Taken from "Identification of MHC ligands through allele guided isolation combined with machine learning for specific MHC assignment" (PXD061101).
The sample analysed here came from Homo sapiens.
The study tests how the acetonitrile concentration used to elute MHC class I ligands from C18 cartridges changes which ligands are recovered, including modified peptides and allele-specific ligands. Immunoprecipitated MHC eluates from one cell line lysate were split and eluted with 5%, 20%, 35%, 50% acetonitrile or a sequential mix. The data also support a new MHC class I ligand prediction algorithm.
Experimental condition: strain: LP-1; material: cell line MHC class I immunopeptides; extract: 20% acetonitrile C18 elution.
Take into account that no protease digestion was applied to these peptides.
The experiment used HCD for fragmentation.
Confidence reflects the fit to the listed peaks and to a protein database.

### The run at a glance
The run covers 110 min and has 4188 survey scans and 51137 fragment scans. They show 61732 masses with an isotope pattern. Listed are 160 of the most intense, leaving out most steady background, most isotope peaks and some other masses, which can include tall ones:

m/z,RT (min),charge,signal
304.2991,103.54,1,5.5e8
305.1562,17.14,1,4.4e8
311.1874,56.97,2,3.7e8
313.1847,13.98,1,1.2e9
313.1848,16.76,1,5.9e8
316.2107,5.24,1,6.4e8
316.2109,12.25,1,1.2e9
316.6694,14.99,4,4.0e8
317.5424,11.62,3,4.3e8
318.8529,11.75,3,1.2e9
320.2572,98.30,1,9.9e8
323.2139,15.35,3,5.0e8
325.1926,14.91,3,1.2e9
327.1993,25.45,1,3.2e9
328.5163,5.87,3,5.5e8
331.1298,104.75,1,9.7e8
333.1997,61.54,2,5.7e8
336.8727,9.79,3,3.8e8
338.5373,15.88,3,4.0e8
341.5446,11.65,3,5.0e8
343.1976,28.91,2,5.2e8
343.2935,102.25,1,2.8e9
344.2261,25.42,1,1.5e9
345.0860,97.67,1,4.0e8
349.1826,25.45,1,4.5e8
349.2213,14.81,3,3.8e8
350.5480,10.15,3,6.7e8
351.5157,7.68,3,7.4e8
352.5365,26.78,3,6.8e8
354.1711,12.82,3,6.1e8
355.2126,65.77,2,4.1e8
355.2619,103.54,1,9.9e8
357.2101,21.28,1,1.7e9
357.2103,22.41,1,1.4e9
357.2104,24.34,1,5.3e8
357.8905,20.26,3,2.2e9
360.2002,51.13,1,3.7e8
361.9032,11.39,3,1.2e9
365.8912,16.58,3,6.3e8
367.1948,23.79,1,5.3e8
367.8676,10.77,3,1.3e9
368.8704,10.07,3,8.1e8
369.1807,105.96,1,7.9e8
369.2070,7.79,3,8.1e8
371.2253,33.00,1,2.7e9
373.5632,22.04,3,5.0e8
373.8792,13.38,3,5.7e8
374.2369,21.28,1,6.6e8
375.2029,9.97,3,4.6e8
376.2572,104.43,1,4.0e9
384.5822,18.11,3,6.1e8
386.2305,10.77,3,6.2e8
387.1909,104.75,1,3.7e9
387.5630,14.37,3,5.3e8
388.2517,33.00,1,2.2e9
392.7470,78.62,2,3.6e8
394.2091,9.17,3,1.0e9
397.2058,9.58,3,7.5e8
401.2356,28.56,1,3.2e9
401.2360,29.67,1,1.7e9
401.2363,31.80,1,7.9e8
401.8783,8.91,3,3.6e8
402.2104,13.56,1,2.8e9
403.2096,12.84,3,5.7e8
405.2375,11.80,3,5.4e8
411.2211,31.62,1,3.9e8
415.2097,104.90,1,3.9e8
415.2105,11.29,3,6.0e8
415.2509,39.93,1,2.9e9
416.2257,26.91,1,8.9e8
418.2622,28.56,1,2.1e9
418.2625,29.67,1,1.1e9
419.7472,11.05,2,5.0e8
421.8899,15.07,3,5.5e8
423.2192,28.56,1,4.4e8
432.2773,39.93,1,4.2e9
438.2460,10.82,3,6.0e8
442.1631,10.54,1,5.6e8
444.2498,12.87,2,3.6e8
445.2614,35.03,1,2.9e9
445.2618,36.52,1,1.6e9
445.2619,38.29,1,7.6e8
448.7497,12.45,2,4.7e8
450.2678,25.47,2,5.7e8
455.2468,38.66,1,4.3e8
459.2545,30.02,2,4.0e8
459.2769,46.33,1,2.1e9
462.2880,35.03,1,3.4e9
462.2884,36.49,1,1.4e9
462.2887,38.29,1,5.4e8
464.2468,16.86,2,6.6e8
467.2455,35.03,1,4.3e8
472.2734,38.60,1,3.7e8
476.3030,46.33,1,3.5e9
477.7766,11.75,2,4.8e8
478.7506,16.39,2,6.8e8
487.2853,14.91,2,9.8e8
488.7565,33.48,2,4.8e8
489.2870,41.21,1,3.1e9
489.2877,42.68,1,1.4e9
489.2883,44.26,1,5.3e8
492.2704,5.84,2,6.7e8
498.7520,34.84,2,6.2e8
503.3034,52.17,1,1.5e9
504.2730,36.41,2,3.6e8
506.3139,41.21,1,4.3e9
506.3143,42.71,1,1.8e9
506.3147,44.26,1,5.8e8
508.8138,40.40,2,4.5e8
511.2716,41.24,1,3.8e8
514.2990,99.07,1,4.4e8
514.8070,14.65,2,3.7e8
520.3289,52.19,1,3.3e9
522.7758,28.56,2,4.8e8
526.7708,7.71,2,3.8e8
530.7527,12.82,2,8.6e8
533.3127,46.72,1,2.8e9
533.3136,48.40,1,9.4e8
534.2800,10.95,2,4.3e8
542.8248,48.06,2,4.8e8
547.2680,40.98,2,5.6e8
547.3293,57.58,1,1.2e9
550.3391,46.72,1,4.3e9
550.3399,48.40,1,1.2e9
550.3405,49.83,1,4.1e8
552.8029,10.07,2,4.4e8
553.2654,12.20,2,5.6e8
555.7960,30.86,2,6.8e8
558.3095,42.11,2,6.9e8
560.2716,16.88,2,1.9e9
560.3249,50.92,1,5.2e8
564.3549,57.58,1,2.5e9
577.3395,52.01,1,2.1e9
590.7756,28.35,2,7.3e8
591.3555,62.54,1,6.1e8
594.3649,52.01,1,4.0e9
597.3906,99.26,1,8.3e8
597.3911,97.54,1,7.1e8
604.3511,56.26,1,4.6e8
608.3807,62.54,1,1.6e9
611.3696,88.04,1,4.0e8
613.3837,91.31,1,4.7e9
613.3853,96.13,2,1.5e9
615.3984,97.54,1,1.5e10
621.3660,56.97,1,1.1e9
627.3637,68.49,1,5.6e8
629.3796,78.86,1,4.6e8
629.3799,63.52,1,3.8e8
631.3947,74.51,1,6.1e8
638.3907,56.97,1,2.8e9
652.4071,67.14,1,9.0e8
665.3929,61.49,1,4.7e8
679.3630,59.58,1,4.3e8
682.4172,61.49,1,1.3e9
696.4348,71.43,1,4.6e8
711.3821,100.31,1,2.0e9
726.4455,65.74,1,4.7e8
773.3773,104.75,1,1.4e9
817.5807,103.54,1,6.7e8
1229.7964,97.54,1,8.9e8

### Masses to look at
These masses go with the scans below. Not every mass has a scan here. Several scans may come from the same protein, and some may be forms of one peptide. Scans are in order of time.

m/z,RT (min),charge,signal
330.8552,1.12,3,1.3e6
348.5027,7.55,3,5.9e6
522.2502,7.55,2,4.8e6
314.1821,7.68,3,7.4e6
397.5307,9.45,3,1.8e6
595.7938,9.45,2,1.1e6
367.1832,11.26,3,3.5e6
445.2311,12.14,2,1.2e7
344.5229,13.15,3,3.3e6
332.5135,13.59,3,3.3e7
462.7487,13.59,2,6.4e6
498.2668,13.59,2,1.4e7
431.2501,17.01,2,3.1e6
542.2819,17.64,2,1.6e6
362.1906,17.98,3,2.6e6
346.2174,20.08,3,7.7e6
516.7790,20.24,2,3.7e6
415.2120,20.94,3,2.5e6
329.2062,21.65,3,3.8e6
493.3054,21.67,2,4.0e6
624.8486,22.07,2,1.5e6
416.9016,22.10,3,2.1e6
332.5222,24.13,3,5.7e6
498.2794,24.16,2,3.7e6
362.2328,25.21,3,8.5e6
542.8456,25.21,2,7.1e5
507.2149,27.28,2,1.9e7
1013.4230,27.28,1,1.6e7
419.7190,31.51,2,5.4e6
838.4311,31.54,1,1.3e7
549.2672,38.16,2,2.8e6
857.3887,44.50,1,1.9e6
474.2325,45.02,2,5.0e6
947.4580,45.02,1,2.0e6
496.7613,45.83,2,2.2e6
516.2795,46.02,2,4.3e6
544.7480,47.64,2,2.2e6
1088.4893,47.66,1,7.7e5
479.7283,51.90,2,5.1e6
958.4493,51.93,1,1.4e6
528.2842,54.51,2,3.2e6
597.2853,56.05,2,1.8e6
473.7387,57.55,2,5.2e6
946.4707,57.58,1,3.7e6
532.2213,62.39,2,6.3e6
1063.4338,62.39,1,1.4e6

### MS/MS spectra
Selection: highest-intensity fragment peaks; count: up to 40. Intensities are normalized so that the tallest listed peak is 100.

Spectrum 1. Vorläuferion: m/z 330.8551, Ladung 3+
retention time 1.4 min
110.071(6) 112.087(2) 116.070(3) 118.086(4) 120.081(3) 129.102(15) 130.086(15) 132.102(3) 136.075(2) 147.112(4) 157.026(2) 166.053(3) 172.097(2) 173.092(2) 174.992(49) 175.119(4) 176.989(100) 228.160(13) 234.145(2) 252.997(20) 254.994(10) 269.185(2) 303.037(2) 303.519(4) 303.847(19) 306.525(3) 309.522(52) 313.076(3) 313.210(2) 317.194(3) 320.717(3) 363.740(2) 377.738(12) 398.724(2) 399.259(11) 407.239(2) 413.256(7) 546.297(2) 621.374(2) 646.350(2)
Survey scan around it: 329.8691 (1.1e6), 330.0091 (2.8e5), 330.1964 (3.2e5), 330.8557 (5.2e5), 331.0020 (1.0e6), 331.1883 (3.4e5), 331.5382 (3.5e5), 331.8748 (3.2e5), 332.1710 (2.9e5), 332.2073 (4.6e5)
Candidate: IRTIRNAM(+15.99)
ID confidence: strong
From: Eukaryotic translation initiation factor 3 subunit C-like protein (EIF3CL, B5ME19) (or a close relative)
Peak annotations:
imm. R-NH3: 112.087
y1: 166.053
y2-CH4SO: 173.092
prec-CH4SO+++: 309.522
b5++: 320.717
b6++: 377.738
b7++: 413.256

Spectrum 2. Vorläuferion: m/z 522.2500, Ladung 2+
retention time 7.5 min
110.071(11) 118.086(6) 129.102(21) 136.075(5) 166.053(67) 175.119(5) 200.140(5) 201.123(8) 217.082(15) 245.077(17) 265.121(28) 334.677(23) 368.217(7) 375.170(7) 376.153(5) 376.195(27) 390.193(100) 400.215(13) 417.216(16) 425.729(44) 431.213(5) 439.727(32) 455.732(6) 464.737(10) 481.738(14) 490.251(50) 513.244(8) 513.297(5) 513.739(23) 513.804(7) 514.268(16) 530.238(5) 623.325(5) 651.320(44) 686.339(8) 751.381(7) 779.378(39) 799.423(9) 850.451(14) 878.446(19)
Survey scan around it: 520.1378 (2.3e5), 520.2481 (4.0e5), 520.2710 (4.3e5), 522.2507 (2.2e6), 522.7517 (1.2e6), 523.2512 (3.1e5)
Candidate: DELRHQVM(+15.99)
ID confidence: very strong
From: UBA-like domain-containing protein 2 (UBALD2, Q8IYN6)
Peak annotations:
imm. H: 110.071
y1: 166.053
y2-CH4SO: 201.123
a2: 217.082
b2: 245.077
y2: 265.121
y6-CH4SO++: 368.217
y3-H2O: 375.170
y3-NH3: 376.153
b6++: 390.193
y6++: 400.215
b7-NH3++: 431.213
b7++: 439.727
y7-H2O++: 455.732
y7++: 464.737
prec-CH4SO++: 490.251
prec-H2O++: 513.244
prec-NH3++: 513.739
y4: 530.238
a5: 623.325
b5: 651.320
y5: 686.339
a6: 751.381
b6: 779.378
y6: 799.423
a7: 850.451
b7: 878.446

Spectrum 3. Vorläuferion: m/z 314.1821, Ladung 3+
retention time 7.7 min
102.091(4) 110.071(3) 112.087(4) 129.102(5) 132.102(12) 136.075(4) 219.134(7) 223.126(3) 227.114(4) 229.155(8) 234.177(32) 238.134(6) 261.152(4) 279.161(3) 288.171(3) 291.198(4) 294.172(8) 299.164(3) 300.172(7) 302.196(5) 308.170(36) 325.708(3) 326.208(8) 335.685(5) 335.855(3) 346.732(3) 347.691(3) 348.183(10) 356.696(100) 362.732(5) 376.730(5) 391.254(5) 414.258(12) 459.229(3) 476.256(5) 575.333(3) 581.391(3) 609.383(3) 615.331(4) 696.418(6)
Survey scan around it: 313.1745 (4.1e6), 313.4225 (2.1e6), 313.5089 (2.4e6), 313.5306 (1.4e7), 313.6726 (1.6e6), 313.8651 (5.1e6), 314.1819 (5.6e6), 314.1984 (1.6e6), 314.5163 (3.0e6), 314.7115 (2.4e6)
Candidate: SRTNRPPL
ID confidence: strong
Competing matches: SRSRQPPL [very weak]
From: Large ribosomal subunit protein eL18 (RPL18, Q07020)
Peak annotations, taking the likeliest candidate:
imm. R-NH3: 112.087
y1: 132.102
b2-NH3: 227.114
y2: 229.155
b5-H2O++: 299.164
b5++: 308.170
y3: 326.208
b6-H2O++: 347.691
b6-NH3++: 348.183
b6++: 356.696
b4: 459.229
b5: 615.331

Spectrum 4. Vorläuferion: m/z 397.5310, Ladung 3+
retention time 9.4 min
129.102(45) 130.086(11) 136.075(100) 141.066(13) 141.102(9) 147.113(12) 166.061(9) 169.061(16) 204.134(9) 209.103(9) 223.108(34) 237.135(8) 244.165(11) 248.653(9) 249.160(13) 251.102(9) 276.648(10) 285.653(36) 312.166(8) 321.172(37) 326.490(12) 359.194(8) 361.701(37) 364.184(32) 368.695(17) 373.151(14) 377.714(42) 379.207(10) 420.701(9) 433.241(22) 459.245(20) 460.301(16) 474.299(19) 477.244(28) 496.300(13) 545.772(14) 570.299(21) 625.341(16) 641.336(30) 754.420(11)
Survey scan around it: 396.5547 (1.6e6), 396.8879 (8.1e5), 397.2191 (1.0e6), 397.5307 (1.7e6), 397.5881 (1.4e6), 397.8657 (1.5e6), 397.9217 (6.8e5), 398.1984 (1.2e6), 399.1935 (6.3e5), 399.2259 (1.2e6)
Candidate: EGSYLAHTQGK
ID confidence: very strong
From: Splicing factor 3A subunit 2 (SF3A2, Q15428)
Peak annotations:
y1-H2O: 129.102
y1-NH3: 130.086
imm. Y: 136.075
y1: 147.113
b2-H2O: 169.061
y2: 204.134
internal AH: 209.103
internal SY-CO: 223.108
internal SY: 251.102
y5-H2O++: 276.648
y5++: 285.653
y6-H2O++: 312.166
y6++: 321.172
internal SYL: 364.184
y7++: 377.714
y4: 433.241
y8++: 459.245
y5: 570.299
y6: 641.336
y7: 754.420

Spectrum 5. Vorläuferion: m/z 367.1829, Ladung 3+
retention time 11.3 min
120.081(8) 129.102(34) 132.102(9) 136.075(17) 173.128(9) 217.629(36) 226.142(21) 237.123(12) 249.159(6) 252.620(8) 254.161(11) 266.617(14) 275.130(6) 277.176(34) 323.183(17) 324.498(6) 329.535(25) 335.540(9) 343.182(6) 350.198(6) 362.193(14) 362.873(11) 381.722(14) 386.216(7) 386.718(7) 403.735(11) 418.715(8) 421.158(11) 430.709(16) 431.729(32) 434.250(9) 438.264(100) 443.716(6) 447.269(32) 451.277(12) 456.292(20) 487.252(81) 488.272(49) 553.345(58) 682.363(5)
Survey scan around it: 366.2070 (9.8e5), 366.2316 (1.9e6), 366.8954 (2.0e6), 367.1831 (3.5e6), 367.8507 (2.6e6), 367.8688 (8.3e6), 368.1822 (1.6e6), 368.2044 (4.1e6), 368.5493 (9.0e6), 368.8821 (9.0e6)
Candidate: none found

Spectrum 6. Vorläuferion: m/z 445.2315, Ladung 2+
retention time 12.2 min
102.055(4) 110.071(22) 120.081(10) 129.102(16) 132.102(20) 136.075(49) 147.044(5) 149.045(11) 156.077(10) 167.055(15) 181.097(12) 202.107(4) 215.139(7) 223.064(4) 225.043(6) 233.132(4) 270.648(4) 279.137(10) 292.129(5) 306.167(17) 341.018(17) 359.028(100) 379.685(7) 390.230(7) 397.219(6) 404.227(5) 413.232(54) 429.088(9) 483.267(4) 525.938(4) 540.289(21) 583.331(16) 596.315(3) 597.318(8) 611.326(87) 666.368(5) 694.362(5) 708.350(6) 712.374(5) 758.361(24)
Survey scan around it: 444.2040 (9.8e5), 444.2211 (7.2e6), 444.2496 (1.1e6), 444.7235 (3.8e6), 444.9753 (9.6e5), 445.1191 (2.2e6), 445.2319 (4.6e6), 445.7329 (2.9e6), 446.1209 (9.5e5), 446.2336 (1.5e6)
Candidate: RPASAGAM(+15.99)L
ID confidence: very strong
From: Myocyte-specific enhancer factor 2D (MEF2D, Q14814)
Peak annotations:
y1: 132.102
y2-CH4SO: 215.139
b5-H2O++: 233.132
b6++: 270.648
y2: 279.137
b7++: 306.167
b8++: 379.685
prec-CH4SO++: 413.232
b5: 483.267
b6: 540.289
a7: 583.331
b7: 611.326
b8-CH4SO: 694.362
b8: 758.361

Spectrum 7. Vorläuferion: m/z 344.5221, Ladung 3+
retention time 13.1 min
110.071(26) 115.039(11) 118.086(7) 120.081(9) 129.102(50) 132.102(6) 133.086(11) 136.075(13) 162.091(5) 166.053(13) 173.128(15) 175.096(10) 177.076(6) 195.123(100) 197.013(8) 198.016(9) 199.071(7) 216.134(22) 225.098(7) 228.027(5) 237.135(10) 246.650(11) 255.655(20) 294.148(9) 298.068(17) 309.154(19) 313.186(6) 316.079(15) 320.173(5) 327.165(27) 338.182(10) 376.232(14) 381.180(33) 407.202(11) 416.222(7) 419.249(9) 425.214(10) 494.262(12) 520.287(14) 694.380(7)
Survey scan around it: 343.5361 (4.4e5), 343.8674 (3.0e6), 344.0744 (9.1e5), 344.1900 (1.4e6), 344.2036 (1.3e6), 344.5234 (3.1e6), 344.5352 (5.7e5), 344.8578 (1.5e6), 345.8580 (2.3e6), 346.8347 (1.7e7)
Candidate: TVHSIISKM(+15.99)
ID confidence: very strong
From: Eukaryotic translation initiation factor 3 subunit C-like protein (EIF3CL, B5ME19) (or a close relative)
Peak annotations:
imm. H: 110.071
y1: 166.053
a2: 173.128
y2: 294.148
b3-H2O: 320.173
b3: 338.182
y3: 381.180
b4-H2O: 407.202
y7++: 416.222
b4: 425.214
y4: 494.262
b5-H2O: 520.287
y6: 694.380

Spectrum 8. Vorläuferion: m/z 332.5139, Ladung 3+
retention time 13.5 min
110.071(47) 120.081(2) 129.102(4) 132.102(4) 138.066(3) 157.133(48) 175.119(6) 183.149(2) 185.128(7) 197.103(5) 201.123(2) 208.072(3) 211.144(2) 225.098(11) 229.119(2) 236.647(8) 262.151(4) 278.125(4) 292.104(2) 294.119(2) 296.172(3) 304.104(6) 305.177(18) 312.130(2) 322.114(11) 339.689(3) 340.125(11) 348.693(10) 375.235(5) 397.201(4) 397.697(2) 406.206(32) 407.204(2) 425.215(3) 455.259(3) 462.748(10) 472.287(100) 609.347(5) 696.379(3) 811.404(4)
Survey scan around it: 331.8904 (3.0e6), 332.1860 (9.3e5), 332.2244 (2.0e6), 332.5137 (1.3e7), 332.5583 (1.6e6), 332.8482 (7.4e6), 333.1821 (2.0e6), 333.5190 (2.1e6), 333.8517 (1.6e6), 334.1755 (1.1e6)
Candidate: ALDSHPLSR
ID confidence: very strong
From: Phospholipid-transporting ATPase ABCA7 (ABCA7, Q8IZY2)
Peak annotations:
imm. H: 110.071
a2: 157.133
y1: 175.119
internal PL-CO: 183.149
b2: 185.128
internal SH-CO: 197.103
internal LS: 201.123
internal PL: 211.144
internal SH: 225.098
internal LD: 229.119
y4++: 236.647
y2: 262.151
y5-H2O++: 296.172
y5++: 305.177
internal DSH-H2O: 322.114
y6-H2O++: 339.689
internal DSH: 340.125
y6++: 348.693
y3: 375.235
y7-H2O++: 397.201
y7-NH3++: 397.697
y7++: 406.206
y4-NH3: 455.259
y8++: 462.748
y4: 472.287
y5: 609.347
y6: 696.379
y7: 811.404

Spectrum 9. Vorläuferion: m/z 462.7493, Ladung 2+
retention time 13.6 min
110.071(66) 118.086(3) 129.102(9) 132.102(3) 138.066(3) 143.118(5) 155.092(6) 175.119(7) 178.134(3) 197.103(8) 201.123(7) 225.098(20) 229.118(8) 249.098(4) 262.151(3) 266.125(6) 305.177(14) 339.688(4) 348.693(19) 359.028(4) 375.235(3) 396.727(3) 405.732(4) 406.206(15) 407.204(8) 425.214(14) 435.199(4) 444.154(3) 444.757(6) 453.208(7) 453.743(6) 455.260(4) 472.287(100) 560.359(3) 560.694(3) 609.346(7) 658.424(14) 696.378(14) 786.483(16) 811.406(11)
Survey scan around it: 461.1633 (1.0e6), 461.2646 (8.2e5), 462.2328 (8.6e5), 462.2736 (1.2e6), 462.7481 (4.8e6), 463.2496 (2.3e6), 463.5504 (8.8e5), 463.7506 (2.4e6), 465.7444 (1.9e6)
Against scan 8, this peptide measures about 71.04 Da lighter. Shared peaks include that scan's y3, y4, y5, y5++, y6, y6++, y7 and y7++.
Candidate: LDSHPLSR
ID confidence: very strong
From: Phospholipid-transporting ATPase ABCA7 (ABCA7, Q8IZY2)
Peak annotations:
imm. H: 110.071
y1: 175.119
internal SH-CO: 197.103
a2: 201.123
internal SH: 225.098
b2: 229.118
y2: 262.151
y5++: 305.177
y6-H2O++: 339.688
y6++: 348.693
y3: 375.235
y7++: 406.206
a4: 425.214
b4-H2O: 435.199
b4: 453.208
prec-H2O++: 453.743
y4-NH3: 455.260
y4: 472.287
y5: 609.346
y6: 696.378
y7: 811.406

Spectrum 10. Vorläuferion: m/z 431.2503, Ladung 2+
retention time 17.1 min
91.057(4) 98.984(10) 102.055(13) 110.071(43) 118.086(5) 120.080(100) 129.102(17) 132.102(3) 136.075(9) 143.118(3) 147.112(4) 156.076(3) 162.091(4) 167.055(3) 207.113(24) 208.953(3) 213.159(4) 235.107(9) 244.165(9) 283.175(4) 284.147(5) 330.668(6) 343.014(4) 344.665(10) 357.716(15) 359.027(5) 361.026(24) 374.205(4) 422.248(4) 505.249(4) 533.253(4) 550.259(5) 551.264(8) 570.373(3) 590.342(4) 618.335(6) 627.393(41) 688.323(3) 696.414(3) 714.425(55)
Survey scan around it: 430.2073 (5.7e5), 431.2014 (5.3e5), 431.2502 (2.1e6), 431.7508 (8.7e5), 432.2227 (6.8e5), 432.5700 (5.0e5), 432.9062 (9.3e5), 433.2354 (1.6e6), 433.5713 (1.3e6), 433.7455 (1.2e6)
Candidate: FSGGRIPK
ID confidence: very strong
From: Protein MCM10 homolog (MCM10, Q7L590)
Peak annotations:
imm. F: 120.080
y1-H2O: 129.102
y1: 147.112
a2: 207.113
b2: 235.107
y2: 244.165
y7++: 357.716
prec-H2O++: 422.248
b5: 505.249
y5: 570.373
a6: 590.342
b6: 618.335
y6: 627.393
y7-H2O: 696.414
y7: 714.425

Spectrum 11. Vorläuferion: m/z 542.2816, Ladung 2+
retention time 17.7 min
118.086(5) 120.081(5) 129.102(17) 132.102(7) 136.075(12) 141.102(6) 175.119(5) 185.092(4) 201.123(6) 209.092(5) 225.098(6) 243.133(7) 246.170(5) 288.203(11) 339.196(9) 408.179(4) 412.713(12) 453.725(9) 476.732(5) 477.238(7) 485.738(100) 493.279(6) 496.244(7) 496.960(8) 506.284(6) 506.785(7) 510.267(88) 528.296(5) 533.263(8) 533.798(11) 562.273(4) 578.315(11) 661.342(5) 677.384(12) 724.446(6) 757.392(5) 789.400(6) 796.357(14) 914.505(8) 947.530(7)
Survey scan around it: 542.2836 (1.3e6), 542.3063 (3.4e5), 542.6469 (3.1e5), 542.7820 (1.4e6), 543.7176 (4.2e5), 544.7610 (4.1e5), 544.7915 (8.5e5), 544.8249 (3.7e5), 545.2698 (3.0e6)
Candidate: (-17.03)-QPTSQRDRL
ID confidence: weak
From: Endoplasmic reticulum transmembrane helix translocase (ATP13A1, Q9HD20), if the peptide is right
Peak annotations:
y1: 132.102
b2: 209.092
y2: 288.203
b8++: 476.732
y6-NH3: 757.392
b7: 796.357

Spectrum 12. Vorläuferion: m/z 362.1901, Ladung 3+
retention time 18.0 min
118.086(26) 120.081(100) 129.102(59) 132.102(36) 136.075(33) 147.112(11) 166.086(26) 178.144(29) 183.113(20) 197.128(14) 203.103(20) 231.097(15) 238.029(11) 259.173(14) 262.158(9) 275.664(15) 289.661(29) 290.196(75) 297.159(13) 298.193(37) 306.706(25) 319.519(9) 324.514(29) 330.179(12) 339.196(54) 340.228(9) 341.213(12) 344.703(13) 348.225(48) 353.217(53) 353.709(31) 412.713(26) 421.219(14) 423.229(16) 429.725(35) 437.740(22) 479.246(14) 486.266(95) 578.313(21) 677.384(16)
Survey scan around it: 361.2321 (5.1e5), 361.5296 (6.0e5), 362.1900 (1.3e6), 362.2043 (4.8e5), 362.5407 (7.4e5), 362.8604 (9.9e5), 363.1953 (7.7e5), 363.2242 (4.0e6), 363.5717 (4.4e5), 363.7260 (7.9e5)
Candidate: NRHAVVM(+15.99)EL
ID confidence: very strong
From: Serine/threonine-protein kinase RIO2 (RIOK2, Q9BVS4)
Peak annotations:
y1: 132.102
b5++: 289.661
b6++: 339.196
b7++: 412.713
b4: 479.246
b5: 578.313
b6: 677.384

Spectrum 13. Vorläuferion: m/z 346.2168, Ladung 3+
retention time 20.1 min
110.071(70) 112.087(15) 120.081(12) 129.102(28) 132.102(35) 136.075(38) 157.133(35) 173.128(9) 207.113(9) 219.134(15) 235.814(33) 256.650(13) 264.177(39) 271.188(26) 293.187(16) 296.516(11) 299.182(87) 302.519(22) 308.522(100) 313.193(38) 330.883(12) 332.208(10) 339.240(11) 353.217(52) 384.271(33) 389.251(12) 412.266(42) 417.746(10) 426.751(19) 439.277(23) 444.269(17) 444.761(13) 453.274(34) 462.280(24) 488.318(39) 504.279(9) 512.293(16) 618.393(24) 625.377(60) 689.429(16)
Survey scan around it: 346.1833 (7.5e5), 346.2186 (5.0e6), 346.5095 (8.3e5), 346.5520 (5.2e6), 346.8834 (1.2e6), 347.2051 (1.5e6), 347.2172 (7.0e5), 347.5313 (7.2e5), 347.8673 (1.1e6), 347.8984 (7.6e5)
Candidate: RAAIHRISL
ID confidence: very strong
From: Low-density lipoprotein receptor-related protein 5 (LRP5, O75197)
Peak annotations:
imm. H: 110.071
imm. R-NH3: 112.087
y1: 132.102
y2: 219.134
a3: 271.188
b3: 299.182
y5++: 313.193
b6++: 353.217
a4: 384.271
b4: 412.266
b8-H2O++: 444.269
b8-NH3++: 444.761
b8++: 453.274
y4: 488.318
y5: 625.377

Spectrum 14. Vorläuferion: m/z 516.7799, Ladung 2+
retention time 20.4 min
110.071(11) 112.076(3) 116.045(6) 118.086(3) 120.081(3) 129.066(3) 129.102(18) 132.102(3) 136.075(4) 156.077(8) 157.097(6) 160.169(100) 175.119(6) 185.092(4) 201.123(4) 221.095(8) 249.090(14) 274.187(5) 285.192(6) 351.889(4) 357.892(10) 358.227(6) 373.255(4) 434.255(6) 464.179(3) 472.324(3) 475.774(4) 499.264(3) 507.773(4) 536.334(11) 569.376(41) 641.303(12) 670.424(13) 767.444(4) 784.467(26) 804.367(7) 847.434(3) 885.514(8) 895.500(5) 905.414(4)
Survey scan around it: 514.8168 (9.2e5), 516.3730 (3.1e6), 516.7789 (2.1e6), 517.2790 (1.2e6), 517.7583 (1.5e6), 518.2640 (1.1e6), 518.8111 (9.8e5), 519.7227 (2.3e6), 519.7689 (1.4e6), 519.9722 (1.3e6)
Candidate: M(+15.99)TNTPVVVR
ID confidence: very strong
From: Pyrroline-5-carboxylate reductase 1, mitochondrial (PYCR1, P32322)
Peak annotations:
y1: 175.119
b2-CH4SO: 185.092
a2: 221.095
b2: 249.090
y2: 274.187
y5++: 285.192
y3: 373.255
y8-H2O++: 434.255
b4: 464.179
y4: 472.324
prec-H2O++: 507.773
y5: 569.376
y6: 670.424
y7-NH3: 767.444
y7: 784.467
y8: 885.514

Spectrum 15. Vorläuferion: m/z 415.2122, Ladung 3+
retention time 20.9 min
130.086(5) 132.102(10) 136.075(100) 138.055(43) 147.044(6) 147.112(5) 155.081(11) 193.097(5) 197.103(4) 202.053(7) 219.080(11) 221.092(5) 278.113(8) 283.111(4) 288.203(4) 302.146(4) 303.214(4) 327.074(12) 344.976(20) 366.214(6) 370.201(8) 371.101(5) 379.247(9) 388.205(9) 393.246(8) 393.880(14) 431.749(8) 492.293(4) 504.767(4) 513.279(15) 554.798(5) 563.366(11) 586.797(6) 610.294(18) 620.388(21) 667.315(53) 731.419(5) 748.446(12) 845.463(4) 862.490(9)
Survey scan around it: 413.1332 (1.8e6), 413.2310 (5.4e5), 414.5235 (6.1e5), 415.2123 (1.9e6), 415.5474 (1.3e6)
Candidate: AM(+15.99)YNQGFIRK
ID confidence: very strong
From: NADH dehydrogenase [ubiquinone] 1 alpha subcomplex subunit 10, mitochondrial (NDUFA10, O95299)
Peak annotations:
y1-NH3: 130.086
imm. Y: 136.075
y1: 147.112
b2-CH4SO: 155.081
b2: 219.080
internal YN: 278.113
y2: 303.214
y6-NH3++: 366.214
prec-CH4SO+++: 393.880
y7++: 431.749
y8-NH3++: 504.767
y8++: 513.279
y9-CH4SO++: 554.798
y4: 563.366
y9++: 586.797
y5: 620.388
y6-NH3: 731.419
y6: 748.446
y7-NH3: 845.463
y7: 862.490

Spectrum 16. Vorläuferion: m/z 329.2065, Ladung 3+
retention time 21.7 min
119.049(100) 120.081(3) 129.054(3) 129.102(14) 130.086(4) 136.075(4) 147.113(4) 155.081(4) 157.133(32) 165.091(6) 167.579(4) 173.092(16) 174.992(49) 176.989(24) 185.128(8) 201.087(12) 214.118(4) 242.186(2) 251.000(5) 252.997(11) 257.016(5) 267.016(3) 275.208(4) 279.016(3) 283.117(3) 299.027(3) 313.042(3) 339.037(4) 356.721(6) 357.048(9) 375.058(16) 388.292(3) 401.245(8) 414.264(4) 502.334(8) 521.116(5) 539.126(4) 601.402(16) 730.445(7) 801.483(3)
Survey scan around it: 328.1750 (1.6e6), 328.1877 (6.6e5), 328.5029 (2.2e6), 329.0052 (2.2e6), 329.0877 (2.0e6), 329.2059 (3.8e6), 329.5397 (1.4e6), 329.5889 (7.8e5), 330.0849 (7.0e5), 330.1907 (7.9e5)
Candidate: ALAEVNLKK
ID confidence: very strong
From: Exosome complex component RRP43 (EXOSC8, Q96B26)
Peak annotations:
y1-H2O: 129.102
y1-NH3: 130.086
y1: 147.113
a2: 157.133
b2: 185.128
y2: 275.208
y6-H2O++: 356.721
y3: 388.292
y7++: 401.245
y4: 502.334
y5: 601.402
y6: 730.445
y7: 801.483

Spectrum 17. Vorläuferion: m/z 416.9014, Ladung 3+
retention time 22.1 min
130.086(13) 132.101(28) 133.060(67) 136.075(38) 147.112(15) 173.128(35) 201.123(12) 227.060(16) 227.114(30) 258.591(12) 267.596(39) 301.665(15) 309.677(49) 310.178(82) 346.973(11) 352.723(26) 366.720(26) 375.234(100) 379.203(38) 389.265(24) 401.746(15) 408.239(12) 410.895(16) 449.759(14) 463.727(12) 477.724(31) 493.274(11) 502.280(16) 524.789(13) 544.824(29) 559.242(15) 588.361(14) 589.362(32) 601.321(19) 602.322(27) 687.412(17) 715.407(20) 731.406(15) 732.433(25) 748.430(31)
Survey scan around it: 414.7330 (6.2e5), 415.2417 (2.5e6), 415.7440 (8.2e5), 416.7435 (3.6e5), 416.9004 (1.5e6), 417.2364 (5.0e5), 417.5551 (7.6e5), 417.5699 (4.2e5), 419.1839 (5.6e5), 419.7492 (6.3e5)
Candidate: SLRISSSKGSLGG
ID confidence: strong
From: Keratin, type I cytoskeletal 10 (KRT10, P13645) (or a close relative), a common contaminant
Peak annotations:
y2: 133.060
a2: 173.128
b2: 201.123
prec-H2O+++: 410.895
b9-H2O++: 449.759
b10-H2O++: 493.274
b10++: 502.280
y11++: 524.789
b7: 731.406

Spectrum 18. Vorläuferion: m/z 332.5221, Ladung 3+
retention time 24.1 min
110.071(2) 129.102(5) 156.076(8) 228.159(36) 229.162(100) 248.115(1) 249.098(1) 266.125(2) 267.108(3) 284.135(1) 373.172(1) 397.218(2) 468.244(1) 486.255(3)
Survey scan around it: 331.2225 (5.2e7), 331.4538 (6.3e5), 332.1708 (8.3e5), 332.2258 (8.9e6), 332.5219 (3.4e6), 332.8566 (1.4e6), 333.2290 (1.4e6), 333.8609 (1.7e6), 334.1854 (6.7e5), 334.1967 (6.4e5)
Candidate: DEKILIQH
ID confidence: strong
From: BUB3-interacting and GLEBS motif-containing protein ZNF207 (ZNF207, O43670)
Peak annotations:
imm. H: 110.071
y1: 156.076
y2-H2O: 266.125
y2-NH3: 267.108
y2: 284.135
b3: 373.172
y3: 397.218
b4-H2O: 468.244
b4: 486.255

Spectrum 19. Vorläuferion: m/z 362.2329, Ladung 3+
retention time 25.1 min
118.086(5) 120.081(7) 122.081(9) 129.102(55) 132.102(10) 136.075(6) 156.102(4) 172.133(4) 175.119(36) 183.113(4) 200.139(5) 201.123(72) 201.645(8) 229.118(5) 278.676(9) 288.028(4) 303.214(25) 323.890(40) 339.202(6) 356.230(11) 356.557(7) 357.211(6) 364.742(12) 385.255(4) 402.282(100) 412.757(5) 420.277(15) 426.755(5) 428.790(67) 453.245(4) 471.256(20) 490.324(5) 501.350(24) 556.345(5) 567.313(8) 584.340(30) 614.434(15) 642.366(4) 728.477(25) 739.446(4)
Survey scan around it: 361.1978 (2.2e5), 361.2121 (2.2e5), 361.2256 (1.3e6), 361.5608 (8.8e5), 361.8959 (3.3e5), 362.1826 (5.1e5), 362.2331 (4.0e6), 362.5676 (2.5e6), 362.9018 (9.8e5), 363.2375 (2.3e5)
Candidate: DIKNLVVKR
ID confidence: very strong
From: ATP-dependent 6-phosphofructokinase, muscle type (PFKM, P08237)
Peak annotations:
y1: 175.119
a2: 201.123
y3++: 201.645
b2: 229.118
y2: 303.214
y8+++: 323.890
b3-H2O: 339.202
prec-H2O+++: 356.230
prec-NH3+++: 356.557
b3: 357.211
y6++: 364.742
y3-NH3: 385.255
y3: 402.282
y7-NH3++: 420.277
y7++: 428.790
b4-H2O: 453.245
b4: 471.256
y4: 501.350
a5: 556.345
b5-NH3: 567.313
b5: 584.340
y5: 614.434
y6: 728.477

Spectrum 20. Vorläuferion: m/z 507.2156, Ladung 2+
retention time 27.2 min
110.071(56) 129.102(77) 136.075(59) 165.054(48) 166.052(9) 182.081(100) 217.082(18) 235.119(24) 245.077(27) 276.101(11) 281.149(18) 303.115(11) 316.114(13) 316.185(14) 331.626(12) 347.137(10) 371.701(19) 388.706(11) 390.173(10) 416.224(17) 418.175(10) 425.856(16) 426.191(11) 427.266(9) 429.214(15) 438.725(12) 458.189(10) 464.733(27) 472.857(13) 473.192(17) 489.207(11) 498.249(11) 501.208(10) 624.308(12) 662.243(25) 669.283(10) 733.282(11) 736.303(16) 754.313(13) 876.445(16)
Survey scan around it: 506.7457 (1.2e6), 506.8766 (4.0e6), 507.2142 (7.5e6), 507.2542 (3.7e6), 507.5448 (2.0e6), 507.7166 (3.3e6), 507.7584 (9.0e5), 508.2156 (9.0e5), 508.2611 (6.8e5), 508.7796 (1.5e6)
Candidate: DEAAAM(+15.99)GAVY
ID confidence: very strong
From: Hypoxia up-regulated protein 1 (HYOU1, Q9Y4L1)
Peak annotations:
imm. Y: 136.075
y1: 182.081
a2: 217.082
b2: 245.077
internal AM(+15.99)G: 276.101
y2: 281.149
b3: 316.114
internal AAM(+15.99)G: 347.137
b5: 458.189
b7: 662.243
b8-CH4SO: 669.283
b8: 733.282

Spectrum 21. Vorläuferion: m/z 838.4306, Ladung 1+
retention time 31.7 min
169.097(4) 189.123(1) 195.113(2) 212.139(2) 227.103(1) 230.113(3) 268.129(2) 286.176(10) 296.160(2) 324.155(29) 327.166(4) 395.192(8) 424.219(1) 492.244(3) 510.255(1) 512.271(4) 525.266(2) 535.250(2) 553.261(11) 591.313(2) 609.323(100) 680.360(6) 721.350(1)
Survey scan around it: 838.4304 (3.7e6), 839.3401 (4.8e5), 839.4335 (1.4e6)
Candidate: SAAPPEPAV
ID confidence: very strong
From: Zinc finger protein 296 (ZNF296, Q8WUU4)
Peak annotations:
internal AP: 169.097
y2: 189.123
internal PP: 195.113
internal PE: 227.103
b3: 230.113
y3: 286.176
internal PPE: 324.155
b4: 327.166
internal APPE: 395.192
b5: 424.219
internal PPEPA: 492.244
y5: 512.271
a6: 525.266
b6-H2O: 535.250
b6: 553.261
y6-H2O: 591.313
y6: 609.323
y7: 680.360
b8: 721.350

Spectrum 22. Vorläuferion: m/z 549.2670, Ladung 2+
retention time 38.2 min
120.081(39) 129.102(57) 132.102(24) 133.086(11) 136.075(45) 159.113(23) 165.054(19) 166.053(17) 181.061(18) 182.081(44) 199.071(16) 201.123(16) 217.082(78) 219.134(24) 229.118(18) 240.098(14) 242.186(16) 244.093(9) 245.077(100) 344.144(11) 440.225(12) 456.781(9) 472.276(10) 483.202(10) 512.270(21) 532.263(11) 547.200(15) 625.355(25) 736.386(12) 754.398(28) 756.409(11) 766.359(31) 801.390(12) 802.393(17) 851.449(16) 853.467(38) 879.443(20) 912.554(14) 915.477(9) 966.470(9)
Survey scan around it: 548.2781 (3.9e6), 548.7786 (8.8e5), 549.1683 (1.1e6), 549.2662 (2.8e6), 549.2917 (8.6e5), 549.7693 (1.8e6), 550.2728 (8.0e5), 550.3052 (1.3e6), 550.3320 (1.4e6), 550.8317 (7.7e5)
Candidate: unassigned

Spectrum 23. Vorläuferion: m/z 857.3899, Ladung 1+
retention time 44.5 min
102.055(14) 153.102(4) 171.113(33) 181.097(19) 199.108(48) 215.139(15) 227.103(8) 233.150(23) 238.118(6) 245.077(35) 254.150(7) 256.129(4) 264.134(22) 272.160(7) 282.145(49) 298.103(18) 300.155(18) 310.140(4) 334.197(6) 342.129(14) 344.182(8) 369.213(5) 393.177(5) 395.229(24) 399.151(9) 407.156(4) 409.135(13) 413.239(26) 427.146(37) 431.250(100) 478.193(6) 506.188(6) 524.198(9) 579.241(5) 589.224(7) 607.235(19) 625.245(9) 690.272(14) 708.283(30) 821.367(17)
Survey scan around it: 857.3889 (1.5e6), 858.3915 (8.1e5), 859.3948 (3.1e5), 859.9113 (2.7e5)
Candidate: (-17.03)-QADEPTTL
ID confidence: very strong
From: Aminoacyl tRNA synthase complex-interacting multifunctional protein 2 (AIMP2, Q13155)
Peak annotations:
imm. E: 102.055
internal PT-CO: 171.113
internal PT-H2O: 181.097
internal PT: 199.108
y2-H2O: 215.139
internal EP: 227.103
y2: 233.150
internal DE: 245.077
internal PTT-H2O: 282.145
b3: 298.103
internal PTT: 300.155
y3: 334.197
internal DEP: 342.129
a4: 399.151
b4-H2O: 409.135
y4-H2O: 413.239
b4: 427.146
y4: 431.250
b5-H2O: 506.188
b5: 524.198
b6-H2O: 607.235
b6: 625.245
b7-H2O: 708.283

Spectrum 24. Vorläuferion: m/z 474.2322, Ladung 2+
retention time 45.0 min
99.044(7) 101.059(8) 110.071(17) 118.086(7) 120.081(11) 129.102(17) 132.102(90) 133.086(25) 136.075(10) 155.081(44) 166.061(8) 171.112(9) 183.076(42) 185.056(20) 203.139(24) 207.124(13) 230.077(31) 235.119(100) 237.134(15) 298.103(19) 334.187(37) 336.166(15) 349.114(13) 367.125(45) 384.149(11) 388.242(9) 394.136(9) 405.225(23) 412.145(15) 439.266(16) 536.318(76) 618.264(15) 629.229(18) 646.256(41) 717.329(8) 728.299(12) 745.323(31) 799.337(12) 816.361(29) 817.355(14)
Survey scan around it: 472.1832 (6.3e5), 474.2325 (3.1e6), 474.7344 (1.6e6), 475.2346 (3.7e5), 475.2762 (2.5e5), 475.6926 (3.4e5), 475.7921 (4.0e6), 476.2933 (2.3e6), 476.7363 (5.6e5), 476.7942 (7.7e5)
Candidate: (-17.03)-QADNPHVAL
ID confidence: very strong
From: Hypoxia up-regulated protein 1 (HYOU1, Q9Y4L1)
Peak annotations:
imm. H: 110.071
y1: 132.102
a2: 155.081
internal VA: 171.112
b2: 183.076
y2: 203.139
internal PH-CO: 207.124
internal DN: 230.077
internal PH: 235.119
internal HV: 237.134
b3: 298.103
internal PHV: 334.187
a4: 384.149
b4-H2O: 394.136
internal PHVA: 405.225
b4: 412.145
y4: 439.266
y5: 536.318
a6: 618.264
b6-NH3: 629.229
b6: 646.256
a7: 717.329
b7-NH3: 728.299
b7: 745.323
b8-NH3: 799.337
b8: 816.361

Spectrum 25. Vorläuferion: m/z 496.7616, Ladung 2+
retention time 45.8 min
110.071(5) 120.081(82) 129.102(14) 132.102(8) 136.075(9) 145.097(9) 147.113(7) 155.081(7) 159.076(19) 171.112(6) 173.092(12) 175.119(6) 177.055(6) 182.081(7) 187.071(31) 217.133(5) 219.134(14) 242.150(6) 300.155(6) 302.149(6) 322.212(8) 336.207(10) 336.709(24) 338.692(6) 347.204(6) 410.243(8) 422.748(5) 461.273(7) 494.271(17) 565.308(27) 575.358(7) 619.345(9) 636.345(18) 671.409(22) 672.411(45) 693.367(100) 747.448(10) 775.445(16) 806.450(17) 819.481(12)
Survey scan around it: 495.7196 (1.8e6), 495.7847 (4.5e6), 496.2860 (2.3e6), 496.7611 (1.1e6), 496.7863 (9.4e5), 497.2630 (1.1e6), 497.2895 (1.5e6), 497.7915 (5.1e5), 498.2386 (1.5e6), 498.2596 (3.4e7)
Candidate: DALGAAFATR
ID confidence: very strong
From: Deubiquitinating protein VCPIP1 (VCPIP1, Q96JH7)
Peak annotations:
imm. F: 120.081
internal AT-CO: 145.097
internal AT-H2O: 155.081
a2: 159.076
internal LG: 171.112
internal AT: 173.092
y1: 175.119
b2: 187.071
internal ALG: 242.150
b3: 300.155
y3: 347.204
y4: 494.271
y5: 565.308
y6: 636.345
y7: 693.367
y8: 806.450

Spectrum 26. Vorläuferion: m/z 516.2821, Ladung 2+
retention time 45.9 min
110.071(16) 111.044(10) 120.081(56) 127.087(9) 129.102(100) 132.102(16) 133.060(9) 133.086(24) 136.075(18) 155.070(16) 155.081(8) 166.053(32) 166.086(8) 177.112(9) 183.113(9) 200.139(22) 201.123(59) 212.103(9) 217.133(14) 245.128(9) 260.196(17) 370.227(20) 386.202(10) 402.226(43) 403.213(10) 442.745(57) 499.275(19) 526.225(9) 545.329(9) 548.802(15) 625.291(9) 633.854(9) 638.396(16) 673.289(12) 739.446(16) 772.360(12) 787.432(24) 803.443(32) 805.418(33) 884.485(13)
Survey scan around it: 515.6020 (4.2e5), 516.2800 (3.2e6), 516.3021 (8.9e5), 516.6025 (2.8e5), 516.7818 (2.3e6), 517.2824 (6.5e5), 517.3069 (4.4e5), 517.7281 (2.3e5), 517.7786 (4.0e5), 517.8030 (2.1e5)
Candidate: FPNQGEVKL
ID confidence: strong
From: RWD domain-containing protein 2A (RWDD2A, Q9UIY3)
Peak annotations:
imm. F: 120.081
y1: 132.102
a2: 217.133
b2: 245.128
y2: 260.196
y8++: 442.745
internal PNQGE: 526.225
y5: 545.329
internal PNQGEV: 625.291
b6: 673.289
b7: 772.360
y7: 787.432
y8: 884.485

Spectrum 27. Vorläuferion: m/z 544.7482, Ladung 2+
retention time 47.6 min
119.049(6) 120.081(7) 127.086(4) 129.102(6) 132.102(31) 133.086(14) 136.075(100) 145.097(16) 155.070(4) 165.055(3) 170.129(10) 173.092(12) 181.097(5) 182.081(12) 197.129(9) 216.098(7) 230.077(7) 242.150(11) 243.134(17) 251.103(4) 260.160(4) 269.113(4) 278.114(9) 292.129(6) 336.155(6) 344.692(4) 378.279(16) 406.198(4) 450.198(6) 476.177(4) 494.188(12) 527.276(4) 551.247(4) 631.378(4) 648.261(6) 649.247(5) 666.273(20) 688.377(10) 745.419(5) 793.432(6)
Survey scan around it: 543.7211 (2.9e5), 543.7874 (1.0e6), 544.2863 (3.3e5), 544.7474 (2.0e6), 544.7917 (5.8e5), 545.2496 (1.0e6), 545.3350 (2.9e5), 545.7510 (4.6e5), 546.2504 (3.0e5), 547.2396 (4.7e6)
Candidate: TAYNTDYQL
ID confidence: very strong
From: Myocyte-specific enhancer factor 2D (MEF2D, Q14814)
Peak annotations:
y1: 132.102
imm. Y: 136.075
a2: 145.097
b2: 173.092
internal NT: 216.098
y2-H2O: 242.150
y2-NH3: 243.134
y2: 260.160
internal YN: 278.114
internal YQ: 292.129
b3: 336.155
y3-NH3: 406.198
b4: 450.198
internal YNTD: 494.188
b5: 551.247
b6-H2O: 648.261
b6-NH3: 649.247
b6: 666.273

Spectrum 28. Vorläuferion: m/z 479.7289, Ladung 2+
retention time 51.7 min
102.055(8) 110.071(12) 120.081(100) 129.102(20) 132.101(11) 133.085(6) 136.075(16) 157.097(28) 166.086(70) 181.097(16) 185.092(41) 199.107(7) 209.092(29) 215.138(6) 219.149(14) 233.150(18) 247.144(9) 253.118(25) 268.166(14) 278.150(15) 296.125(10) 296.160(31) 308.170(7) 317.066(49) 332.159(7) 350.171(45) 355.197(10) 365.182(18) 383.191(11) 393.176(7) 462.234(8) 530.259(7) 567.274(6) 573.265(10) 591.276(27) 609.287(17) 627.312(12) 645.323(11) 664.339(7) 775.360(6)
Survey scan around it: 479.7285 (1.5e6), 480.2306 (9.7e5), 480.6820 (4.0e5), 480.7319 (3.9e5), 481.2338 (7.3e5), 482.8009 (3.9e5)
Candidate: EPSPPTPSF
ID confidence: very strong
From: Spermatogenesis-associated serine-rich protein 2 (SPATS2, Q86XZ4)
Peak annotations:
a1: 102.055
imm. F: 120.081
internal PS-CO: 157.097
y1: 166.086
internal PS: 185.092
a2: 199.107
b2-H2O: 209.092
y2: 253.118
internal PPT-H2O: 278.150
b3-H2O: 296.125
internal PPT: 296.160
y3-H2O: 332.159
y3: 350.171
internal SPPT: 383.191
b4-H2O: 393.176
y5-H2O: 530.259
b6-H2O: 591.276
b6: 609.287
y6-H2O: 627.312
y6: 645.323
b8-H2O: 775.360

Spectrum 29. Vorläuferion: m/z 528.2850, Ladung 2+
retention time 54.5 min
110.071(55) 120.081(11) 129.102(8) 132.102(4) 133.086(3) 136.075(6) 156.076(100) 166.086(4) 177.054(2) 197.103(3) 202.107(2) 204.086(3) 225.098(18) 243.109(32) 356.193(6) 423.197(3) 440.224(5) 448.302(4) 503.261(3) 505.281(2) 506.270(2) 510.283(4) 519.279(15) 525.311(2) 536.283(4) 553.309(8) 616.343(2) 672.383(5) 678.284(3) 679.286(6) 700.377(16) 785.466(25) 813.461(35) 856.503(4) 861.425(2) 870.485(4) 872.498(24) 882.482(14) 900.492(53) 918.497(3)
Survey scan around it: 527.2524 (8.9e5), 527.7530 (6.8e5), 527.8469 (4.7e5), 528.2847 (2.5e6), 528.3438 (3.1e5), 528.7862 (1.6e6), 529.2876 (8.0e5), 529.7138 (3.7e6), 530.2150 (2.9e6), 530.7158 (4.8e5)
Candidate: (-17.03)-QTARLFLSH
ID confidence: very strong
From: Ral GTPase-activating protein subunit beta (RALGAPB, Q86X10)
Peak annotations:
imm. H: 110.071
imm. F: 120.081
y1: 156.076
y2-H2O: 225.098
y2: 243.109
y3: 356.193
b4-NH3: 423.197
b4: 440.224
y4: 503.261
prec-H2O++: 519.279
a5: 525.311
b5-NH3: 536.283
b5: 553.309
y5: 616.343
a6: 672.383
b6: 700.377
a7: 785.466
b7: 813.461
a8: 872.498
b8-H2O: 882.482
b8: 900.492

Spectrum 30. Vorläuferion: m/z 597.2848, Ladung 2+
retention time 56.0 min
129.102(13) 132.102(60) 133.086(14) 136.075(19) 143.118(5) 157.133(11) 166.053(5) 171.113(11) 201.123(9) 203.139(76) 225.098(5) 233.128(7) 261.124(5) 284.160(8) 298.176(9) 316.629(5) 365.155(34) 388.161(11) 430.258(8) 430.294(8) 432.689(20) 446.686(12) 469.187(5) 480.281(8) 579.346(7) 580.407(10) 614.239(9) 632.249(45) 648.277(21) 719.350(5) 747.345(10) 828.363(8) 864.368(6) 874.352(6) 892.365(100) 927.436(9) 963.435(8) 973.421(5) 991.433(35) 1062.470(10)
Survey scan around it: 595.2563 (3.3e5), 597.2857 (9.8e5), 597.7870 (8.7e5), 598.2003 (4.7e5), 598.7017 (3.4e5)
Candidate: M(+15.99)PHSYPYVAL
ID confidence: very strong
From: RWD domain-containing protein 2A (RWDD2A, Q9UIY3)
Peak annotations:
y1: 132.102
imm. Y: 136.075
internal VA-CO: 143.118
internal VA: 171.113
y2: 203.139
internal HS: 225.098
internal YP-CO: 233.128
internal YP: 261.124
b5++: 316.629
b6++: 365.155
internal HSY: 388.161
b7++: 446.686
b4: 469.187
b5-H2O: 614.239
b5: 632.249
b7-CH4SO: 828.363
a7: 864.368
b7-H2O: 874.352
b7: 892.365
b8-CH4SO: 927.436
a8: 963.435
b8-H2O: 973.421
b8: 991.433
b9: 1062.470

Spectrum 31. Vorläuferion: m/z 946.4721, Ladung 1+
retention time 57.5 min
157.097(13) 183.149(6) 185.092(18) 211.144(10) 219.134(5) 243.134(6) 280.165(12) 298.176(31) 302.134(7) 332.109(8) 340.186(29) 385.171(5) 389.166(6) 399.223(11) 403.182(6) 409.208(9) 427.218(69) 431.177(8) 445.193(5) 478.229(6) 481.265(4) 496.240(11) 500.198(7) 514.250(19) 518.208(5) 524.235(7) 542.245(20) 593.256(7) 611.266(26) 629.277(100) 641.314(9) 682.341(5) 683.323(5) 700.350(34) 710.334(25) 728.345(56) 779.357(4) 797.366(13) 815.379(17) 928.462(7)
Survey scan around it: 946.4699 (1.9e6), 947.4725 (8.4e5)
Candidate: SPLESDVSL
ID confidence: very strong
From: BBSome complex member BBS2 (BBS2, Q9BXC9)
Peak annotations:
a2: 157.097
internal PL-CO: 183.149
b2: 185.092
internal PL: 211.144
y2: 219.134
internal LE: 243.134
b3: 298.176
internal SDV: 302.134
internal ESD: 332.109
internal PLE: 340.186
internal SDVS: 389.166
a4: 399.223
b4-H2O: 409.208
b4: 427.218
internal ESDV: 431.177
internal LESD: 445.193
b5-H2O: 496.240
b5: 514.250
internal PLESD: 542.245
b6-H2O: 611.266
b6: 629.277
internal PLESDV: 641.314
a7: 700.350
b7-H2O: 710.334
b7: 728.345
b8-H2O: 797.366
b8: 815.379
prec-H2O: 928.462

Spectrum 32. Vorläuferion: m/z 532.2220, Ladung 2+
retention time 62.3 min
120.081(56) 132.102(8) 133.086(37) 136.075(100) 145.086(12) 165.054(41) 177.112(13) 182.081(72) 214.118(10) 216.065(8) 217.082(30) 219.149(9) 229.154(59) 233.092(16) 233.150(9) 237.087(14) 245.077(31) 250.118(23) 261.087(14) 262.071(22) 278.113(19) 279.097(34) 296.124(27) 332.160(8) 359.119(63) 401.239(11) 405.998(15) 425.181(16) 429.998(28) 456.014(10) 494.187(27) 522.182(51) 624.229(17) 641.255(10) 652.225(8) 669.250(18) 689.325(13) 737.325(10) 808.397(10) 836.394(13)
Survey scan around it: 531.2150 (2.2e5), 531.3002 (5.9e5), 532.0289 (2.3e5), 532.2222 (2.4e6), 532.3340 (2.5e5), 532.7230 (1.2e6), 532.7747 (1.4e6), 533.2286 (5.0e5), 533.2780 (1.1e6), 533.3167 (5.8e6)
Candidate: DENYFVNY
ID confidence: very strong
From: Kelch repeat and BTB domain-containing protein 4 (KBTBD4, Q9NVX7)
Peak annotations:
imm. F: 120.081
imm. Y: 136.075
y1: 182.081
internal VN: 214.118
a2: 217.082
b2: 245.077
y2-H2O: 278.113
y2-NH3: 279.097
y2: 296.124
b3: 359.119
internal NYF: 425.181
a4: 494.187
b4: 522.182
a5: 641.255
b5-NH3: 652.225
b5: 669.250

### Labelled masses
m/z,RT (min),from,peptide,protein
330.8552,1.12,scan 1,IRTIRNAM(+15.99),EIF3CL (or a close relative)
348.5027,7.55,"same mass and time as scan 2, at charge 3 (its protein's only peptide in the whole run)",DELRHQVM(+15.99),UBALD2 (rests on one peptide)
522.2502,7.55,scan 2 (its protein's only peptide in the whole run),DELRHQVM(+15.99),UBALD2 (rests on one peptide)
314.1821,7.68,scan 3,SRTNRPPL,RPL18
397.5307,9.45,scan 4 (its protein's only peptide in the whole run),EGSYLAHTQGK,SF3A2 (rests on one peptide)
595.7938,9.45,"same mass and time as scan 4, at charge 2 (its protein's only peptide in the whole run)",EGSYLAHTQGK,SF3A2 (rests on one peptide)
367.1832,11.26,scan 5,unassigned,-
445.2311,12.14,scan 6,RPASAGAM(+15.99)L,MEF2D
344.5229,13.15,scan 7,TVHSIISKM(+15.99),EIF3CL (or a close relative)
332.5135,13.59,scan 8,ALDSHPLSR,ABCA7
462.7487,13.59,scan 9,LDSHPLSR,ABCA7
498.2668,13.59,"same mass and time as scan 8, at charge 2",ALDSHPLSR,ABCA7
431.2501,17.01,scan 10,FSGGRIPK,MCM10
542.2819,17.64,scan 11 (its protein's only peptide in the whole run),(-17.03)-QPTSQRDRL (only a guess),"ATP13A1, if the peptide is right (rests on one peptide)"
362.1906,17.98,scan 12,NRHAVVM(+15.99)EL,RIOK2
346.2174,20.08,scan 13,RAAIHRISL,LRP5
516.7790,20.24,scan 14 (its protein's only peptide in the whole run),M(+15.99)TNTPVVVR,PYCR1 (rests on one peptide)
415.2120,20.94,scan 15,AM(+15.99)YNQGFIRK,NDUFA10
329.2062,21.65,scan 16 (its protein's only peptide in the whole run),ALAEVNLKK,EXOSC8 (rests on one peptide)
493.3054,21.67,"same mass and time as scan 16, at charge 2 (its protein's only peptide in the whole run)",ALAEVNLKK,EXOSC8 (rests on one peptide)
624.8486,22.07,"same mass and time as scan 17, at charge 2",SLRISSSKGSLGG,"KRT10 (or a close relative), a contaminant"
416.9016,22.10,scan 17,SLRISSSKGSLGG,"KRT10 (or a close relative), a contaminant"
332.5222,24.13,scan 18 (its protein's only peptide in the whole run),DEKILIQH,ZNF207 (rests on one peptide)
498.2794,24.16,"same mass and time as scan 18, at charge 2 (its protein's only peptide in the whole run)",DEKILIQH,ZNF207 (rests on one peptide)
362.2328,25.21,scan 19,DIKNLVVKR,PFKM
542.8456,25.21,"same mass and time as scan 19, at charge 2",DIKNLVVKR,PFKM
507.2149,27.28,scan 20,DEAAAM(+15.99)GAVY,HYOU1
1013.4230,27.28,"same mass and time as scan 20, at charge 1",DEAAAM(+15.99)GAVY,HYOU1
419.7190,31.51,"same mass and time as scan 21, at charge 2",SAAPPEPAV,ZNF296
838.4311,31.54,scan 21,SAAPPEPAV,ZNF296
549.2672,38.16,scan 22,unassigned,-
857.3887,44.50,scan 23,(-17.03)-QADEPTTL,AIMP2
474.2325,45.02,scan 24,(-17.03)-QADNPHVAL,HYOU1
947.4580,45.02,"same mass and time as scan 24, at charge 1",(-17.03)-QADNPHVAL,HYOU1
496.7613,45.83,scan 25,DALGAAFATR,VCPIP1
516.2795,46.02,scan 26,FPNQGEVKL,RWDD2A
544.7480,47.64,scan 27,TAYNTDYQL,MEF2D
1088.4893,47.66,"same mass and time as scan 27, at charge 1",TAYNTDYQL,MEF2D
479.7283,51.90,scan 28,EPSPPTPSF,SPATS2
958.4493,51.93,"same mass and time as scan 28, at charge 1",EPSPPTPSF,SPATS2
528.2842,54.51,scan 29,(-17.03)-QTARLFLSH,RALGAPB
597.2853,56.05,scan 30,M(+15.99)PHSYPYVAL,RWDD2A
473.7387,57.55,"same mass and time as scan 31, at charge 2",SPLESDVSL,BBS2
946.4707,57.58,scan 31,SPLESDVSL,BBS2
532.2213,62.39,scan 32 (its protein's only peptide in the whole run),DENYFVNY,KBTBD4 (rests on one peptide)
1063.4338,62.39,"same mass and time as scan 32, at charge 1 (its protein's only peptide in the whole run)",DENYFVNY,KBTBD4 (rests on one peptide)

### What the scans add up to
- Scans 1 and 7: 2 peptides of Eukaryotic translation initiation factor 3 subunit C-like protein (EIF3CL, B5ME19). These scans cover residues 64-71 and 818-826 of its 914 residues. Each could also come from a close relative.
- Scans 6 and 27: 2 peptides of Myocyte-specific enhancer factor 2D (MEF2D, Q14814). These scans cover residues 198-206 and 331-339 of its 521 residues.
- Scans 8 and 9: 2 peptides of Phospholipid-transporting ATPase ABCA7 (ABCA7, Q8IZY2). These scans cover residues 273-281 of its 2146 residues.
- Scans 20 and 24: 2 peptides of Hypoxia up-regulated protein 1 (HYOU1, Q9Y4L1). These scans cover residues 107-115 and 412-421 of its 999 residues.
- Scans 26 and 30: 2 peptides of RWD domain-containing protein 2A (RWDD2A, Q9UIY3). These scans cover residues 23-31 and 76-85 of its 292 residues.